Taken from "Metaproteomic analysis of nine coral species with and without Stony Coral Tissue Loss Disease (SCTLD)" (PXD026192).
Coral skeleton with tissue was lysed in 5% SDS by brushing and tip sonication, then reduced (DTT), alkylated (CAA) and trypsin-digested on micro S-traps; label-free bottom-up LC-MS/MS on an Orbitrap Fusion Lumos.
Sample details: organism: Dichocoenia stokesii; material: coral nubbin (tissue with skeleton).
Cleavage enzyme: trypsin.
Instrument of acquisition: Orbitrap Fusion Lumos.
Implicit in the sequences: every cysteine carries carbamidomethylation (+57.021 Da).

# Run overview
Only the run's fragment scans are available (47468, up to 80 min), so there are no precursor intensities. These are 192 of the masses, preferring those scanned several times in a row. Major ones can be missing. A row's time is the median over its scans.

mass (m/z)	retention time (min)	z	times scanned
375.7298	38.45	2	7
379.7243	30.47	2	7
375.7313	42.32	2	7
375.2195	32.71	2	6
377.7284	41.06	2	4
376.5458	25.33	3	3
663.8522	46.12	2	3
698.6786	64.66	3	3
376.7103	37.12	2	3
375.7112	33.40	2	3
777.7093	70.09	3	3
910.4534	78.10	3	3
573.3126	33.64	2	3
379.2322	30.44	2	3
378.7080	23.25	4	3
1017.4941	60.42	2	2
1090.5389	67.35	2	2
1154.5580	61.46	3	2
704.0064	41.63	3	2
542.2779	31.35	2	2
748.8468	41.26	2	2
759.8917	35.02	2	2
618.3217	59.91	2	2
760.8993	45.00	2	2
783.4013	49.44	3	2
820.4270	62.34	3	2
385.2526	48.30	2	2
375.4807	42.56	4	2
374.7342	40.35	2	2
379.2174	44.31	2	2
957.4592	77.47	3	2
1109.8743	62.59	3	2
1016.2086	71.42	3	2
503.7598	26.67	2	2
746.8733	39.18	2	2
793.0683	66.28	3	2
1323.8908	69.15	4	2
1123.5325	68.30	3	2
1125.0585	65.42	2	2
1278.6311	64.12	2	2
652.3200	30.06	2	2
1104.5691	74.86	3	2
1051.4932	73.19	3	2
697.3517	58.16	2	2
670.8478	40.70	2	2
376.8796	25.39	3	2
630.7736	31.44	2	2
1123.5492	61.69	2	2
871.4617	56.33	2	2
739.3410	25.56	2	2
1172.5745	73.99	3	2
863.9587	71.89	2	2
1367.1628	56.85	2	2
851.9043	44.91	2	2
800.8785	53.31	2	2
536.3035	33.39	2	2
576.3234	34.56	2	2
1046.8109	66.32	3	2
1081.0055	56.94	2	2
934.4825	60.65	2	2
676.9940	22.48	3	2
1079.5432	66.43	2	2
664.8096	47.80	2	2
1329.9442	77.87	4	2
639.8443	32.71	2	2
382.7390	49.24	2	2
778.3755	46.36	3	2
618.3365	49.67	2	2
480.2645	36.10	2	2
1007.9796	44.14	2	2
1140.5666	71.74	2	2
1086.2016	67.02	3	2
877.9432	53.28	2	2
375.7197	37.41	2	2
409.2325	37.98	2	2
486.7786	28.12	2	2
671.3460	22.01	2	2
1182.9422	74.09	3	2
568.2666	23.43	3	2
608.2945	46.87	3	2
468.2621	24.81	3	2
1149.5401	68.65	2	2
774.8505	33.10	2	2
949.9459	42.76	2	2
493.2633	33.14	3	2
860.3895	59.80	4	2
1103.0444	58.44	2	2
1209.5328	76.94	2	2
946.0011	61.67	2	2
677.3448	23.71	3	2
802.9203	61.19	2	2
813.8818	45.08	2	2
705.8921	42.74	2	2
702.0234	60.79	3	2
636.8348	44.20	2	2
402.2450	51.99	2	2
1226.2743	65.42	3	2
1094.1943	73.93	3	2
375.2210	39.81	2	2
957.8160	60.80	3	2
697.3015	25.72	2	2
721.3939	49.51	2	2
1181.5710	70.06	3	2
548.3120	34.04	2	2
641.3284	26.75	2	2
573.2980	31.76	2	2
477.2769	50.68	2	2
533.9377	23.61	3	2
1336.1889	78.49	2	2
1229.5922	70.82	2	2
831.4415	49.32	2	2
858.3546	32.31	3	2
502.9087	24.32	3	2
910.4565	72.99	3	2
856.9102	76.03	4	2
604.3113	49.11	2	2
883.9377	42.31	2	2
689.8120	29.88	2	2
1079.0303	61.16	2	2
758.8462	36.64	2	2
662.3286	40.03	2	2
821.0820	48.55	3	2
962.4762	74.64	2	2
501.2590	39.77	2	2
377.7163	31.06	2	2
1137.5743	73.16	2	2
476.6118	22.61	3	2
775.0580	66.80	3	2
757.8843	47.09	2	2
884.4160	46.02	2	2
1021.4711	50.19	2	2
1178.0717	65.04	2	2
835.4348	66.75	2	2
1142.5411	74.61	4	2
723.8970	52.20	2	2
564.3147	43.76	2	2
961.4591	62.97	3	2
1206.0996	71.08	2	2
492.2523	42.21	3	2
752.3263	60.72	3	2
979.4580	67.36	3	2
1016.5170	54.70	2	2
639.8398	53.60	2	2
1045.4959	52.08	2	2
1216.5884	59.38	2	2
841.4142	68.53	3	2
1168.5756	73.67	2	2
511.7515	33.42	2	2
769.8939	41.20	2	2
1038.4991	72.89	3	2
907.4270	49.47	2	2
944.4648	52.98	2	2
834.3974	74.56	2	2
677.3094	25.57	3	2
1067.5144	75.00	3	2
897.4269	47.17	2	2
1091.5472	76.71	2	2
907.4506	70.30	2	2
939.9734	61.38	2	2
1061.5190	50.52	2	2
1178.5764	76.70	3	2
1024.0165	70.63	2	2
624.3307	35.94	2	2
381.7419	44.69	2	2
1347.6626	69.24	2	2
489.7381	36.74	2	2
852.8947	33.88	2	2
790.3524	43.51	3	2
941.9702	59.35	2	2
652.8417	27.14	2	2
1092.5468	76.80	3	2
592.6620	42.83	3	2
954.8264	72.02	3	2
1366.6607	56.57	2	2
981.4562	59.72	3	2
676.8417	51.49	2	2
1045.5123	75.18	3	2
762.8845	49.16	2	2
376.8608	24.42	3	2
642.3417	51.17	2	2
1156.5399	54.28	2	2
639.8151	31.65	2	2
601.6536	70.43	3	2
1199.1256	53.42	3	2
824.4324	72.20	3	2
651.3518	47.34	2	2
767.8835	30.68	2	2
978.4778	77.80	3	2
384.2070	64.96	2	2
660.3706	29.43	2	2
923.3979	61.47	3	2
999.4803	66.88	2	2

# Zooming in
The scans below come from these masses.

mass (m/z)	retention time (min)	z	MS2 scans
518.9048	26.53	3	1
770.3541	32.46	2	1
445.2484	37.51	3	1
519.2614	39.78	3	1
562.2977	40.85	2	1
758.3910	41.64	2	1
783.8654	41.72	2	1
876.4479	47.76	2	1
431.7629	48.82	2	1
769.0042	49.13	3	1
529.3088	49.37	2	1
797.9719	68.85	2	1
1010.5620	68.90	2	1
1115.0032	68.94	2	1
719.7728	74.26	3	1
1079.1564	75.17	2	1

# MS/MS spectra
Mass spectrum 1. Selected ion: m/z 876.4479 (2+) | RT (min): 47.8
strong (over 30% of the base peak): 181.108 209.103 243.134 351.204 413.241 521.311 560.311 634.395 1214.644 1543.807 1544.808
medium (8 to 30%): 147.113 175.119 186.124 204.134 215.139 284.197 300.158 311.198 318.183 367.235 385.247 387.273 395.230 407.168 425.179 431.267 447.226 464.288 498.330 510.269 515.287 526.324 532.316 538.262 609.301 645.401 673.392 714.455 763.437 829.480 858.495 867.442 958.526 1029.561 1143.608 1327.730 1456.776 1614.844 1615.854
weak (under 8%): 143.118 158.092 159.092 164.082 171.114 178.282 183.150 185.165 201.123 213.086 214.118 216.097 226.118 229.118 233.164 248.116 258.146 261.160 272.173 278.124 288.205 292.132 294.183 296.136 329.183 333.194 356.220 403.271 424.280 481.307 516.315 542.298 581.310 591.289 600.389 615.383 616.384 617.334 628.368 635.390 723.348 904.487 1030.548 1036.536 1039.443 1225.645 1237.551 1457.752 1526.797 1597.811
First choice: none found

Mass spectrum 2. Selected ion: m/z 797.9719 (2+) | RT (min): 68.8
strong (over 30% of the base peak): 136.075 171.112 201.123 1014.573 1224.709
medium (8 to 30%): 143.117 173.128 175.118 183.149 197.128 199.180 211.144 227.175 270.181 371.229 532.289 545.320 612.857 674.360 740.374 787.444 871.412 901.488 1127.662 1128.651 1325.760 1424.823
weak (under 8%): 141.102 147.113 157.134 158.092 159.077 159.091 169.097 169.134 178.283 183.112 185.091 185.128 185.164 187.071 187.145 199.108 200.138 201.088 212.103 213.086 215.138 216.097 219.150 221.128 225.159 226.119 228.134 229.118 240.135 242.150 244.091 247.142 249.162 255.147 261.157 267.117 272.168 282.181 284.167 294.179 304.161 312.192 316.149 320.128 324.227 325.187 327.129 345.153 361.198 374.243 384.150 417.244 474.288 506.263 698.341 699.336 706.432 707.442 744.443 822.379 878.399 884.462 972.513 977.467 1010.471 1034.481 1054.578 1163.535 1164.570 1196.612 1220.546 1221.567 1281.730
First choice: AVVTPIINLEALWR (firm, 99%)
Annotation:
m/z 143.117: a2
m/z 157.134: int AL-28
m/z 158.092: y1-17
m/z 159.091: Imm-W
m/z 171.112: b2
m/z 175.118: y1
m/z 183.149: int PI-28
m/z 185.128: int AL
m/z 199.108: int TP
m/z 199.180: int II-28
m/z 200.138: int IN-28
m/z 201.088: int EA
m/z 211.144: int PI
m/z 227.175: int II
m/z 228.134: int IN
m/z 270.181: b3
m/z 294.179: int TPI-18
m/z 312.192: int TPI
m/z 324.227: int PII
m/z 361.198: y2
m/z 371.229: b4
m/z 474.288: y3
m/z 545.320: y4
m/z 612.857: y10^2+
m/z 674.360: y5
m/z 787.444: y6
m/z 884.462: y7-17
m/z 901.488: y7
m/z 1014.573: y8
m/z 1127.662: y9
m/z 1224.709: y10
m/z 1325.760: y11
m/z 1424.823: y12
Probable co-eluting peptide: TVDPNGDGVVSMGEYM(ox)AFMISR, 3+, precursor 798.03. Ions: b2 201.123, b3 316.149, y7 871.412, y8 1034.481, y10 1220.546

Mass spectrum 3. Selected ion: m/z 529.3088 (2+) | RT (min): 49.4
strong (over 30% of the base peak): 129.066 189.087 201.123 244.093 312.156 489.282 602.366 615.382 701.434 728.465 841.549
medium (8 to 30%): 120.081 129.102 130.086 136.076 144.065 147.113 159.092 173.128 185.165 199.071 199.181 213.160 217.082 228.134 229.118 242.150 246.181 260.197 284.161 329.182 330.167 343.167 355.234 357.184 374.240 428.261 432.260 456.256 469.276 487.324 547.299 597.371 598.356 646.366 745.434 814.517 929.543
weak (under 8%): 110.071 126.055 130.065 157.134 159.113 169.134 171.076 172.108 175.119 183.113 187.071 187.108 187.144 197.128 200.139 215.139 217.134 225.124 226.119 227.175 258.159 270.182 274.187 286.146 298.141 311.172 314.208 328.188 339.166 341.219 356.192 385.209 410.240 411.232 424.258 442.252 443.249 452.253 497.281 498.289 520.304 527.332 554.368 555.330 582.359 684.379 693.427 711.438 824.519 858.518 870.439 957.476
First choice: GADIVIGWVK (firm, 99%)
Annotation:
m/z 129.066: b2
m/z 129.102: y1-18
m/z 130.086: y1-17
m/z 147.113: y1
m/z 159.092: Imm-W
m/z 244.093: b3
m/z 246.181: y2
m/z 270.182: int VIG
m/z 328.188: int DIV
m/z 339.166: b4-18
m/z 432.260: y3
m/z 489.282: y4
m/z 520.304: precursor-18^2+
m/z 602.366: y5
m/z 701.434: y6
m/z 814.517: y7
m/z 929.543: y8
Probable co-eluting peptide: DTILQLNLK, 2+, precursor 529.32. Ions: b2 217.082, y2 260.197, b3 330.167, y3 374.240, b4 443.249, y4 487.324, y5 615.382, y6 728.465, y7 841.549

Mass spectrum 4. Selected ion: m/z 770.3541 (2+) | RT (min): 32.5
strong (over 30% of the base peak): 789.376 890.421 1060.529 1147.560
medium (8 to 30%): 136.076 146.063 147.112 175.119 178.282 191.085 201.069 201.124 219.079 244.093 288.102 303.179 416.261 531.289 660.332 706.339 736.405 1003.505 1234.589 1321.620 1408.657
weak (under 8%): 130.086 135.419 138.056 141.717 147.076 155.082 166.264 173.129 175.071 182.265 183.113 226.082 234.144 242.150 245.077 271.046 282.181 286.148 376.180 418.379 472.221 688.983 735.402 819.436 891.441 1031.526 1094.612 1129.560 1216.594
First choice: MSSSSGLTEEDLQR (firm, 99%)
Annotation:
m/z 147.076: int SS-28
m/z 175.071: int SS
m/z 175.119: y1
m/z 191.085: a2
m/z 201.069: b2-18
m/z 219.079: b2
m/z 242.150: int LQ
m/z 245.077: int ED
m/z 286.148: y2-17
m/z 288.102: b3-18
m/z 303.179: y2
m/z 416.261: y3
m/z 531.289: y4
m/z 660.332: y5
m/z 789.376: y6
m/z 890.421: y7
m/z 1003.505: y8
m/z 1060.529: y9
m/z 1147.560: y10
m/z 1234.589: y11
m/z 1321.620: y12
m/z 1408.657: y13

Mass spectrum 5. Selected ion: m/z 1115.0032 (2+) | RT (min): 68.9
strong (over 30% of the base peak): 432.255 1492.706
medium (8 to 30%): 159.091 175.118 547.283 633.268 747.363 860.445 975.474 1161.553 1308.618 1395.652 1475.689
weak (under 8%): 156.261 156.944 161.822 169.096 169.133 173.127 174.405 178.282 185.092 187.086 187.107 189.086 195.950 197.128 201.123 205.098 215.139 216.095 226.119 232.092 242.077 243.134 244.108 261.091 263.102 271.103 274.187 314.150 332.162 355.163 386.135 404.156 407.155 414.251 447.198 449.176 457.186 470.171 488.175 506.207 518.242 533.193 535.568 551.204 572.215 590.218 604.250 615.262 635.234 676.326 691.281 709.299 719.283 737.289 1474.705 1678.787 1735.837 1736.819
First choice: no peptide assigned

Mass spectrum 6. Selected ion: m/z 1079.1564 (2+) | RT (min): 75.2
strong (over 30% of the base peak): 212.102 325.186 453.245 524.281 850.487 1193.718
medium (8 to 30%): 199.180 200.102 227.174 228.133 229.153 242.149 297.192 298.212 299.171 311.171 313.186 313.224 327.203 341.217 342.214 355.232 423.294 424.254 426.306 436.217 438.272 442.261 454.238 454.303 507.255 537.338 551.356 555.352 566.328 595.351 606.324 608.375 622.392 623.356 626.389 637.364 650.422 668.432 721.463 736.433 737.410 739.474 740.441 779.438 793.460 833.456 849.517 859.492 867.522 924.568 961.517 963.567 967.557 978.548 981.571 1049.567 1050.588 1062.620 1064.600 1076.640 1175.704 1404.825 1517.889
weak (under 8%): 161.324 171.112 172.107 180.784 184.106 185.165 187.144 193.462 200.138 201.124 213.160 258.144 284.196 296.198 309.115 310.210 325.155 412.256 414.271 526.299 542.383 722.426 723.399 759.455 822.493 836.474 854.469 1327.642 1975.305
First choice: LLAGVTIAQGGVLPNIQAVLLP (firm, 99%)
Annotation:
m/z 199.180: a2
m/z 227.174: b2
m/z 228.133: int AGV
m/z 229.153: y2
m/z 242.149: int LAG
m/z 258.144: int GVT
m/z 284.196: int AVL
m/z 298.212: b3
m/z 299.171: int QAV
m/z 310.210: int VLP
m/z 313.186: int IAQ
m/z 325.186: int LPN
m/z 327.203: int GGVL
m/z 341.217: int LAGV
m/z 355.232: b4
m/z 412.256: int IQAV
m/z 423.294: y4-18
m/z 424.254: int VLPN
m/z 426.306: a5
m/z 438.272: int LPNI
m/z 453.245: int PNIQ
m/z 454.303: b5
m/z 524.281: int PNIQA
m/z 537.338: b6-18
m/z 555.352: b6
m/z 650.422: b7-18
m/z 668.432: b7
m/z 721.463: b8-18
m/z 739.474: b8
m/z 849.517: b9-18
m/z 850.487: b9-17
m/z 867.522: b9
m/z 924.568: b10
m/z 963.567: b11-18
m/z 981.571: b11
m/z 1062.620: b12-18
m/z 1175.704: b13-18
m/z 1193.718: b13
m/z 1404.825: b15
m/z 1517.889: b16

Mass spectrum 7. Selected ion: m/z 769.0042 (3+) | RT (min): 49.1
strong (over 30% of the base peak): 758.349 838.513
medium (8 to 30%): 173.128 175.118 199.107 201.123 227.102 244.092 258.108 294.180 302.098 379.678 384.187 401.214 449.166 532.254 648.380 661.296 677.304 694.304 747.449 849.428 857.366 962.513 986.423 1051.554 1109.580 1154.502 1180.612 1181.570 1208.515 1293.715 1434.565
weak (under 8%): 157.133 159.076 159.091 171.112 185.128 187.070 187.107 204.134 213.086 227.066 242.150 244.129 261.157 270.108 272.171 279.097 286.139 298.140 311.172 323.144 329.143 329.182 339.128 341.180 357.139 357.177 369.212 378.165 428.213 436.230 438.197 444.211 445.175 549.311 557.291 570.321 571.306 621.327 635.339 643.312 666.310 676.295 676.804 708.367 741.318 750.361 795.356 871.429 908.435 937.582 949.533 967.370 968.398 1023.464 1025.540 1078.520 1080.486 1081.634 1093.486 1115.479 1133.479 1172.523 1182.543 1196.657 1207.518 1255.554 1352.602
First choice: KEDGTYYEFGEDIPEMPER (firm, 99%)
Annotation:
m/z 175.118: y1
m/z 302.098: int EDG
m/z 379.678: y6^2+
m/z 384.187: y3-17
m/z 401.214: y3
m/z 449.166: int FGED
m/z 532.254: y4
m/z 661.296: y5
m/z 666.310: a6
m/z 676.295: b6-18
m/z 694.304: b6
m/z 741.318: y6-17
m/z 758.349: y6
m/z 857.366: b7
m/z 871.429: y7
m/z 968.398: b8-18
m/z 1133.479: b9
m/z 1172.523: y10
m/z 1434.565: b12

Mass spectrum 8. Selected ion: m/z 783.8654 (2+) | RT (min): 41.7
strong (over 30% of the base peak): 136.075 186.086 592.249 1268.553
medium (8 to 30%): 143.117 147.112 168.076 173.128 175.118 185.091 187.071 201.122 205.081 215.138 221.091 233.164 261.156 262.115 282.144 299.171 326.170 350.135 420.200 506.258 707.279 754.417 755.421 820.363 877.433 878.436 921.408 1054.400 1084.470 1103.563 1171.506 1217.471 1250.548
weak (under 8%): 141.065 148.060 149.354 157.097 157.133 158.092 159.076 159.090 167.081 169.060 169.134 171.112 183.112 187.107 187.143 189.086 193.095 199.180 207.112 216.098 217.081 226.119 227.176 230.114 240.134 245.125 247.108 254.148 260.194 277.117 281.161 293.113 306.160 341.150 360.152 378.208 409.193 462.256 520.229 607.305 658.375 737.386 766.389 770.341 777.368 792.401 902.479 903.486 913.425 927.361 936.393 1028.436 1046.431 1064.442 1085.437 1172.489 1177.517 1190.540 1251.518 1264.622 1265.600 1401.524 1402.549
First choice: QGIPSYTLDGDNMR (firm, 99%)
Annotation:
m/z 136.075: Imm-Y
m/z 143.117: int GI-28
m/z 157.097: int PS-28
m/z 158.092: a2
m/z 167.081: int PS-18
m/z 168.076: b2-18
m/z 169.060: b2-17
m/z 171.112: int GI
m/z 175.118: y1
m/z 185.091: int PS
m/z 186.086: b2
m/z 187.143: int TL-28
m/z 215.138: int TL
m/z 281.161: b3-18
m/z 282.144: b3-17
m/z 299.171: b3
m/z 306.160: y2
m/z 378.208: b4-18
m/z 420.200: y3
m/z 592.249: y5
m/z 707.279: y6
m/z 820.363: y7
m/z 921.408: y8
m/z 1084.470: y9
m/z 1171.506: y10
m/z 1250.548: y11-18
m/z 1251.518: y11-17
m/z 1268.553: y11

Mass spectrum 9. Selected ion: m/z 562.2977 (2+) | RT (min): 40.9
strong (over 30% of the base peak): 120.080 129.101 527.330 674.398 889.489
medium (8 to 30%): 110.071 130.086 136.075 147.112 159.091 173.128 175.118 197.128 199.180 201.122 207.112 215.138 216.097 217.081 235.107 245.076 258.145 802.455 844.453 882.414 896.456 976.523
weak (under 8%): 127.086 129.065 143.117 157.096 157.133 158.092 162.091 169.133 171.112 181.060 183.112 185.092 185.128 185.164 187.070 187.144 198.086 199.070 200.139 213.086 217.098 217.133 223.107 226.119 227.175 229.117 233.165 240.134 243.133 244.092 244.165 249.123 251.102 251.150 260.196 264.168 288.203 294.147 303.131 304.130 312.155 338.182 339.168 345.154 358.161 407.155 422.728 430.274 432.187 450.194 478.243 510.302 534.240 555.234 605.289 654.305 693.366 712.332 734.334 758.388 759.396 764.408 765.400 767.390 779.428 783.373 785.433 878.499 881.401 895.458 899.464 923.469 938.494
First choice: FSSQFPAALR (firm, 99%)
Annotation:
m/z 120.080: Imm-F
m/z 157.133: int AL-28
m/z 158.092: y1-17
m/z 175.118: y1
m/z 185.128: int AL
m/z 198.086: int SQ-18
m/z 207.112: a2
m/z 216.097: int SQ
m/z 217.098: b2-18
m/z 235.107: b2
m/z 240.134: int PAA
m/z 264.168: y5^2+
m/z 288.203: y2
m/z 294.147: a3
m/z 303.131: int SSQ
m/z 304.130: b3-18
m/z 430.274: y4
m/z 432.187: b4-18
m/z 450.194: b4
m/z 510.302: y5-17
m/z 527.330: y5
m/z 674.398: y6
m/z 785.433: y7-17
m/z 802.455: y7
m/z 889.489: y8
m/z 976.523: y9

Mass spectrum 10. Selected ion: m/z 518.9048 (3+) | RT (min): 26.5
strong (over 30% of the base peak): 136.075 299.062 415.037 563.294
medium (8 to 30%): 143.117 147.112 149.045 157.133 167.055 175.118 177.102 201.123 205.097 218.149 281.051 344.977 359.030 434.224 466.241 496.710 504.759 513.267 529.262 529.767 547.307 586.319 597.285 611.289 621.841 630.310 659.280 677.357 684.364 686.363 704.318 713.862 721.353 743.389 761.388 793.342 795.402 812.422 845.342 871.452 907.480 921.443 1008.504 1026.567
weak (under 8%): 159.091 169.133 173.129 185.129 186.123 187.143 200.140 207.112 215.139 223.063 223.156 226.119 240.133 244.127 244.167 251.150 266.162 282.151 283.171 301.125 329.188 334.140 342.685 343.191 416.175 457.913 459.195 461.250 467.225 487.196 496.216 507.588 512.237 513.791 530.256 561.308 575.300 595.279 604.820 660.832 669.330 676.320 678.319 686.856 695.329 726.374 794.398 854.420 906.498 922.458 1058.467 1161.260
First choice: FGEYHKDDPGSFR (firm, 99%)
Annotation:
m/z 136.075: Imm-Y
m/z 175.118: y1
m/z 177.102: a2
m/z 205.097: b2
m/z 282.151: y5^2+
m/z 334.140: b3
m/z 466.241: y4
m/z 487.196: int GEYH
m/z 496.216: int HKDD
m/z 496.710: b8^2+
m/z 563.294: y5
m/z 611.289: y10^2+
m/z 678.319: y6
m/z 704.318: y12^2+
m/z 793.342: y7
m/z 921.443: y8

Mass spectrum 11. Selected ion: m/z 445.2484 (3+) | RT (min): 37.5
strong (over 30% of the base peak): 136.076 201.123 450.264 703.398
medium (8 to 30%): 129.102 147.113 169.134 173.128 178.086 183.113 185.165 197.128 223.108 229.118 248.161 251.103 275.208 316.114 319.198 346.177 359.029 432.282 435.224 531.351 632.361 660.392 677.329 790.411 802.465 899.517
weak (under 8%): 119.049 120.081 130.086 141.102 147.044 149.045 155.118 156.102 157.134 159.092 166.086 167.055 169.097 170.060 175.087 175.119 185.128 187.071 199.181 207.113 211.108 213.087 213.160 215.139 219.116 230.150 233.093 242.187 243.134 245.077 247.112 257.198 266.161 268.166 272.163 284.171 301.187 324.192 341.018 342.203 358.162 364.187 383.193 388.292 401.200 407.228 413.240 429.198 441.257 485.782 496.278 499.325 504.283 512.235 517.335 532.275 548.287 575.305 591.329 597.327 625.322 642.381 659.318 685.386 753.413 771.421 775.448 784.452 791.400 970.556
First choice: YSLAPVADELKK (good, 90%)
Annotation:
m/z 129.102: y1-18
m/z 130.086: y1-17
m/z 136.076: Imm-Y
m/z 147.113: y1
m/z 223.108: a2
m/z 233.093: b2-18
m/z 251.103: b2
m/z 257.198: y2-18
m/z 268.166: int APV
m/z 275.208: y2
m/z 316.114: int ADE
m/z 324.192: y9^3+
m/z 346.177: b3-18
m/z 358.162: int DEL
m/z 364.187: b3
m/z 383.193: int PVAD
m/z 388.292: y3
m/z 407.228: a4
m/z 429.198: int ADEL
m/z 435.224: b4
m/z 441.257: y8-18^2+
m/z 450.264: y8^2+
m/z 485.782: y9^2+
m/z 499.325: y4-18
m/z 504.283: a5
m/z 512.235: int PVADE
m/z 517.335: y4
m/z 532.275: b5
m/z 625.322: int PVADEL
m/z 632.361: y5
m/z 685.386: y6-18
m/z 703.398: y6
m/z 784.452: y7-18
m/z 802.465: y7
m/z 899.517: y8
m/z 970.556: y9

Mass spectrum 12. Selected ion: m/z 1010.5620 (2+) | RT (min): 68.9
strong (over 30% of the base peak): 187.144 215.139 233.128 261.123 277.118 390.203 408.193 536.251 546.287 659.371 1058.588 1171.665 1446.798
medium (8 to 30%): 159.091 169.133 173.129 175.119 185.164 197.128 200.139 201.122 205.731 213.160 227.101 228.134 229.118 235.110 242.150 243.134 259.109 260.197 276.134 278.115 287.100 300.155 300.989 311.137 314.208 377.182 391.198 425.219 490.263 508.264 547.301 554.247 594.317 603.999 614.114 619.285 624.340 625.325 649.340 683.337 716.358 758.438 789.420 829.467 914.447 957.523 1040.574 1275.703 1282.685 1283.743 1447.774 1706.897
First choice: TLVPYFQLTQAVLNGDLK (firm, 99%)
Annotation:
m/z 187.144: a2
m/z 197.128: b2-18
m/z 215.139: b2
m/z 260.197: y2
m/z 287.100: int NGD
m/z 314.208: b3
m/z 408.193: int PYF
m/z 490.263: int FQLT
m/z 536.251: int PYFQ
m/z 546.287: y5
m/z 659.371: y6
m/z 758.438: y7
m/z 829.467: y8
m/z 957.523: y9
m/z 1040.574: y10-18
m/z 1058.588: y10
m/z 1171.665: y11
m/z 1282.685: y12-17
m/z 1446.798: y13
m/z 1706.897: y15

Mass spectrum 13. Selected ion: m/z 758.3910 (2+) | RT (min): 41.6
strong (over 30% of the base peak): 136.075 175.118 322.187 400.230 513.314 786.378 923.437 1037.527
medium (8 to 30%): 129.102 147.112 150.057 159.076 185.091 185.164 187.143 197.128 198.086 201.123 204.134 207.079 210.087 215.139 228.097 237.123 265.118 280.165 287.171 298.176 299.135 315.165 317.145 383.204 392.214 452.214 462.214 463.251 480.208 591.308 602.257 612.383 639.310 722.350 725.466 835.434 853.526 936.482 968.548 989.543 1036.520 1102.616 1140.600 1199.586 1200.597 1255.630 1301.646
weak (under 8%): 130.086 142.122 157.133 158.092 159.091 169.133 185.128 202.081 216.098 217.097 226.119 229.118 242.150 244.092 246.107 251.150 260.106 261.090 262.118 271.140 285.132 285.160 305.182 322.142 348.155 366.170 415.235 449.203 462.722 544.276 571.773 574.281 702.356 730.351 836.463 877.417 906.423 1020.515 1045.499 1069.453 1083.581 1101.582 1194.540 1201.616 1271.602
First choice: LTTYTTLMQASTGK (firm, 99%)
Annotation:
m/z 129.102: y1-18
m/z 130.086: y1-17
m/z 136.075: Imm-Y
m/z 147.112: y1
m/z 187.143: a2
m/z 197.128: b2-18
m/z 204.134: y2
m/z 215.139: b2
m/z 228.097: int STG-18
m/z 246.107: int STG
m/z 287.171: y3-18
m/z 298.176: b3-18
m/z 305.182: y3
m/z 317.145: int ASTG
m/z 392.214: y4
m/z 463.251: y5
m/z 574.281: y6-17
m/z 591.308: y6
m/z 722.350: y7
m/z 835.434: y8
m/z 936.482: y9
m/z 1020.515: y10-17
m/z 1037.527: y10
m/z 1200.597: y11
m/z 1301.646: y12

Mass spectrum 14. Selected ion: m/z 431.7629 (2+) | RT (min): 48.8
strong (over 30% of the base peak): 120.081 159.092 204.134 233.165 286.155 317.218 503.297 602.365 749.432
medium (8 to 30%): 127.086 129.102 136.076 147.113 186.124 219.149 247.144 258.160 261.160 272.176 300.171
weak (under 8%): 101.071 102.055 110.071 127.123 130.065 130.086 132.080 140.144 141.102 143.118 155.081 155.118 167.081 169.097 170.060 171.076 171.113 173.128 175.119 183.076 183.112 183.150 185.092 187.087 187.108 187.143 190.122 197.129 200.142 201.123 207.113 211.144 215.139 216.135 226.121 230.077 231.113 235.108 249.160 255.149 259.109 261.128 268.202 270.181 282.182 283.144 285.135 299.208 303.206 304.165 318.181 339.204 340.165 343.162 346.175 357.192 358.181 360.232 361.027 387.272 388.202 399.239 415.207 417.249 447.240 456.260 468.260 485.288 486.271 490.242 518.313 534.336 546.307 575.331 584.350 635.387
First choice: LFVWIGK (tentative, 50%) or IFVWIGK (tentative, 50%)
Mass alone cannot separate the I and L versions.
Annotation (first sequence):
m/z 120.081: Imm-F
m/z 129.102: y1-18
m/z 130.086: y1-17
m/z 143.118: int IG-28
m/z 147.113: y1
m/z 159.092: Imm-W
m/z 171.113: int IG
m/z 186.124: y2-18
m/z 187.108: y2-17
m/z 204.134: y2
m/z 219.149: int FV-28
m/z 233.165: a2
m/z 247.144: int FV
m/z 258.160: int VW-28
m/z 261.160: b2
m/z 272.176: int WI-28
m/z 286.155: int VW
m/z 299.208: y3-18
m/z 300.171: int WI
m/z 317.218: y3
m/z 357.192: int WIG
m/z 360.232: b3
m/z 399.239: int VWI
m/z 456.260: int VWIG
m/z 485.288: y4-18
m/z 486.271: y4-17
m/z 503.297: y4
m/z 518.313: a4
m/z 546.307: b4
m/z 602.365: y5
m/z 749.432: y6

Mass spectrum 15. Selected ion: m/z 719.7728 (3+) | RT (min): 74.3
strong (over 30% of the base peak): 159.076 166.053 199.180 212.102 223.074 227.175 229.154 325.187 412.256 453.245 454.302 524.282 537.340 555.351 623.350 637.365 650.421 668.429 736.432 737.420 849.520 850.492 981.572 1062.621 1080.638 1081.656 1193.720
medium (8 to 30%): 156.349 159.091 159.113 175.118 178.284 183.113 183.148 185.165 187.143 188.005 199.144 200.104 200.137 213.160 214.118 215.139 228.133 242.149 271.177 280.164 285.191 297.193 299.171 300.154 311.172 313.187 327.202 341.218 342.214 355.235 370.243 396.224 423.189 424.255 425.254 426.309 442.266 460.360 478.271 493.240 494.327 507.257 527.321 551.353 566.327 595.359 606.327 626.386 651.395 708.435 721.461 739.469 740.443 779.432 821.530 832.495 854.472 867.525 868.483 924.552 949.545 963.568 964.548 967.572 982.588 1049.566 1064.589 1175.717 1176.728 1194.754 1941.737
Same neutral mass as scan 6, in a different charge state. The peaks in common include that scan's b6, b7, b8, b9, b10, b11, b13 and y2.
First choice: LLAGVTIAQGGVLPNIQAVLLP (firm, 99%)
Annotation:
m/z 199.180: a2
m/z 214.118: int GGV
m/z 227.175: b2
m/z 228.133: int AGV
m/z 229.154: y2
m/z 242.149: int LAG
m/z 299.171: int QAV
m/z 313.187: int IAQ
m/z 325.187: int LPN
m/z 327.202: int GGVL
m/z 341.218: int LAGV
m/z 355.235: b4
m/z 412.256: int IQAV
m/z 424.255: int VLPN
m/z 426.309: a5
m/z 453.245: int PNIQ
m/z 454.302: b5
m/z 524.282: int PNIQA
m/z 537.340: b6-18
m/z 555.351: b6
m/z 623.350: int PNIQAV
m/z 650.421: b7-18
m/z 668.429: b7
m/z 721.461: b8-18
m/z 739.469: b8
m/z 849.520: b9-18
m/z 850.492: b9-17
m/z 867.525: b9
m/z 924.552: b10
m/z 963.568: b11-18
m/z 964.548: b11-17
m/z 981.572: b11
m/z 1062.621: b12-18
m/z 1080.638: b12
m/z 1175.717: b13-18
m/z 1176.728: y11
m/z 1193.720: b13

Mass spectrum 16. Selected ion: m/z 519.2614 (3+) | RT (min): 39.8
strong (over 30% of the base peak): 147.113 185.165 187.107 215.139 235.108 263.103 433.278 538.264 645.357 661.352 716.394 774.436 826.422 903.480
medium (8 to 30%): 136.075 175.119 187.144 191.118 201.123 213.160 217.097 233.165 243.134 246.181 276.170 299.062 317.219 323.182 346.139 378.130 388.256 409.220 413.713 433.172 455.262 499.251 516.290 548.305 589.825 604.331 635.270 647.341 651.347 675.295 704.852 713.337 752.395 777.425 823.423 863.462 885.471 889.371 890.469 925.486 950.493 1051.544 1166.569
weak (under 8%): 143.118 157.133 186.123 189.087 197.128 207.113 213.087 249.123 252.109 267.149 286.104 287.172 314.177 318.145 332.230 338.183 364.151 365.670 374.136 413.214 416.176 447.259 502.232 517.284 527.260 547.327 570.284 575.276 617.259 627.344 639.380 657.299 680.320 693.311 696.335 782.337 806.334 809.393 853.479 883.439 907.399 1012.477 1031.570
First choice: LEFDTSFAPN(deam)TGKK (firm, 99%)
Annotation:
m/z 147.113: y1
m/z 215.139: a2
m/z 243.134: b2
m/z 287.172: int TGK
m/z 314.177: y6-18^2+
m/z 323.182: y6^2+
m/z 332.230: y3
m/z 346.139: int FDT-18
m/z 364.151: int FDT
m/z 433.278: y4
m/z 499.251: int PN(deam)TGK
m/z 548.305: y5
m/z 575.276: y11-17^2+
m/z 627.344: y6-18
m/z 645.357: y6
m/z 675.295: b6-18
m/z 693.311: b6
m/z 696.335: b13-18^2+
m/z 713.337: y13-17^2+
m/z 716.394: y7
m/z 863.462: y8
m/z 950.493: y9
m/z 1051.544: y10
m/z 1166.569: y11

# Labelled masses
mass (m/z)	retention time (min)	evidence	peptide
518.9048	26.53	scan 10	FGEYHKDDPGSFR
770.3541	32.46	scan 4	MSSSSGLTEEDLQR
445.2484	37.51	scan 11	YSLAPVADELKK
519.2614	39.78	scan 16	LEFDTSFAPN(deam)TGKK
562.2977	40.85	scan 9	FSSQFPAALR
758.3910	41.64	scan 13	LTTYTTLMQASTGK
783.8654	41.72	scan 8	QGIPSYTLDGDNMR
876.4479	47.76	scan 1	unassigned
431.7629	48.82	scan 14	LFVWIGK (I or L uncertain)
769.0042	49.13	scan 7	KEDGTYYEFGEDIPEMPER
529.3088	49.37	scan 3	GADIVIGWVK
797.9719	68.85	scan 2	AVVTPIINLEALWR
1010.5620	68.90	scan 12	TLVPYFQLTQAVLNGDLK
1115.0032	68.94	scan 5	unassigned
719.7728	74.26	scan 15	LLAGVTIAQGGVLPNIQAVLLP
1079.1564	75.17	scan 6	LLAGVTIAQGGVLPNIQAVLLP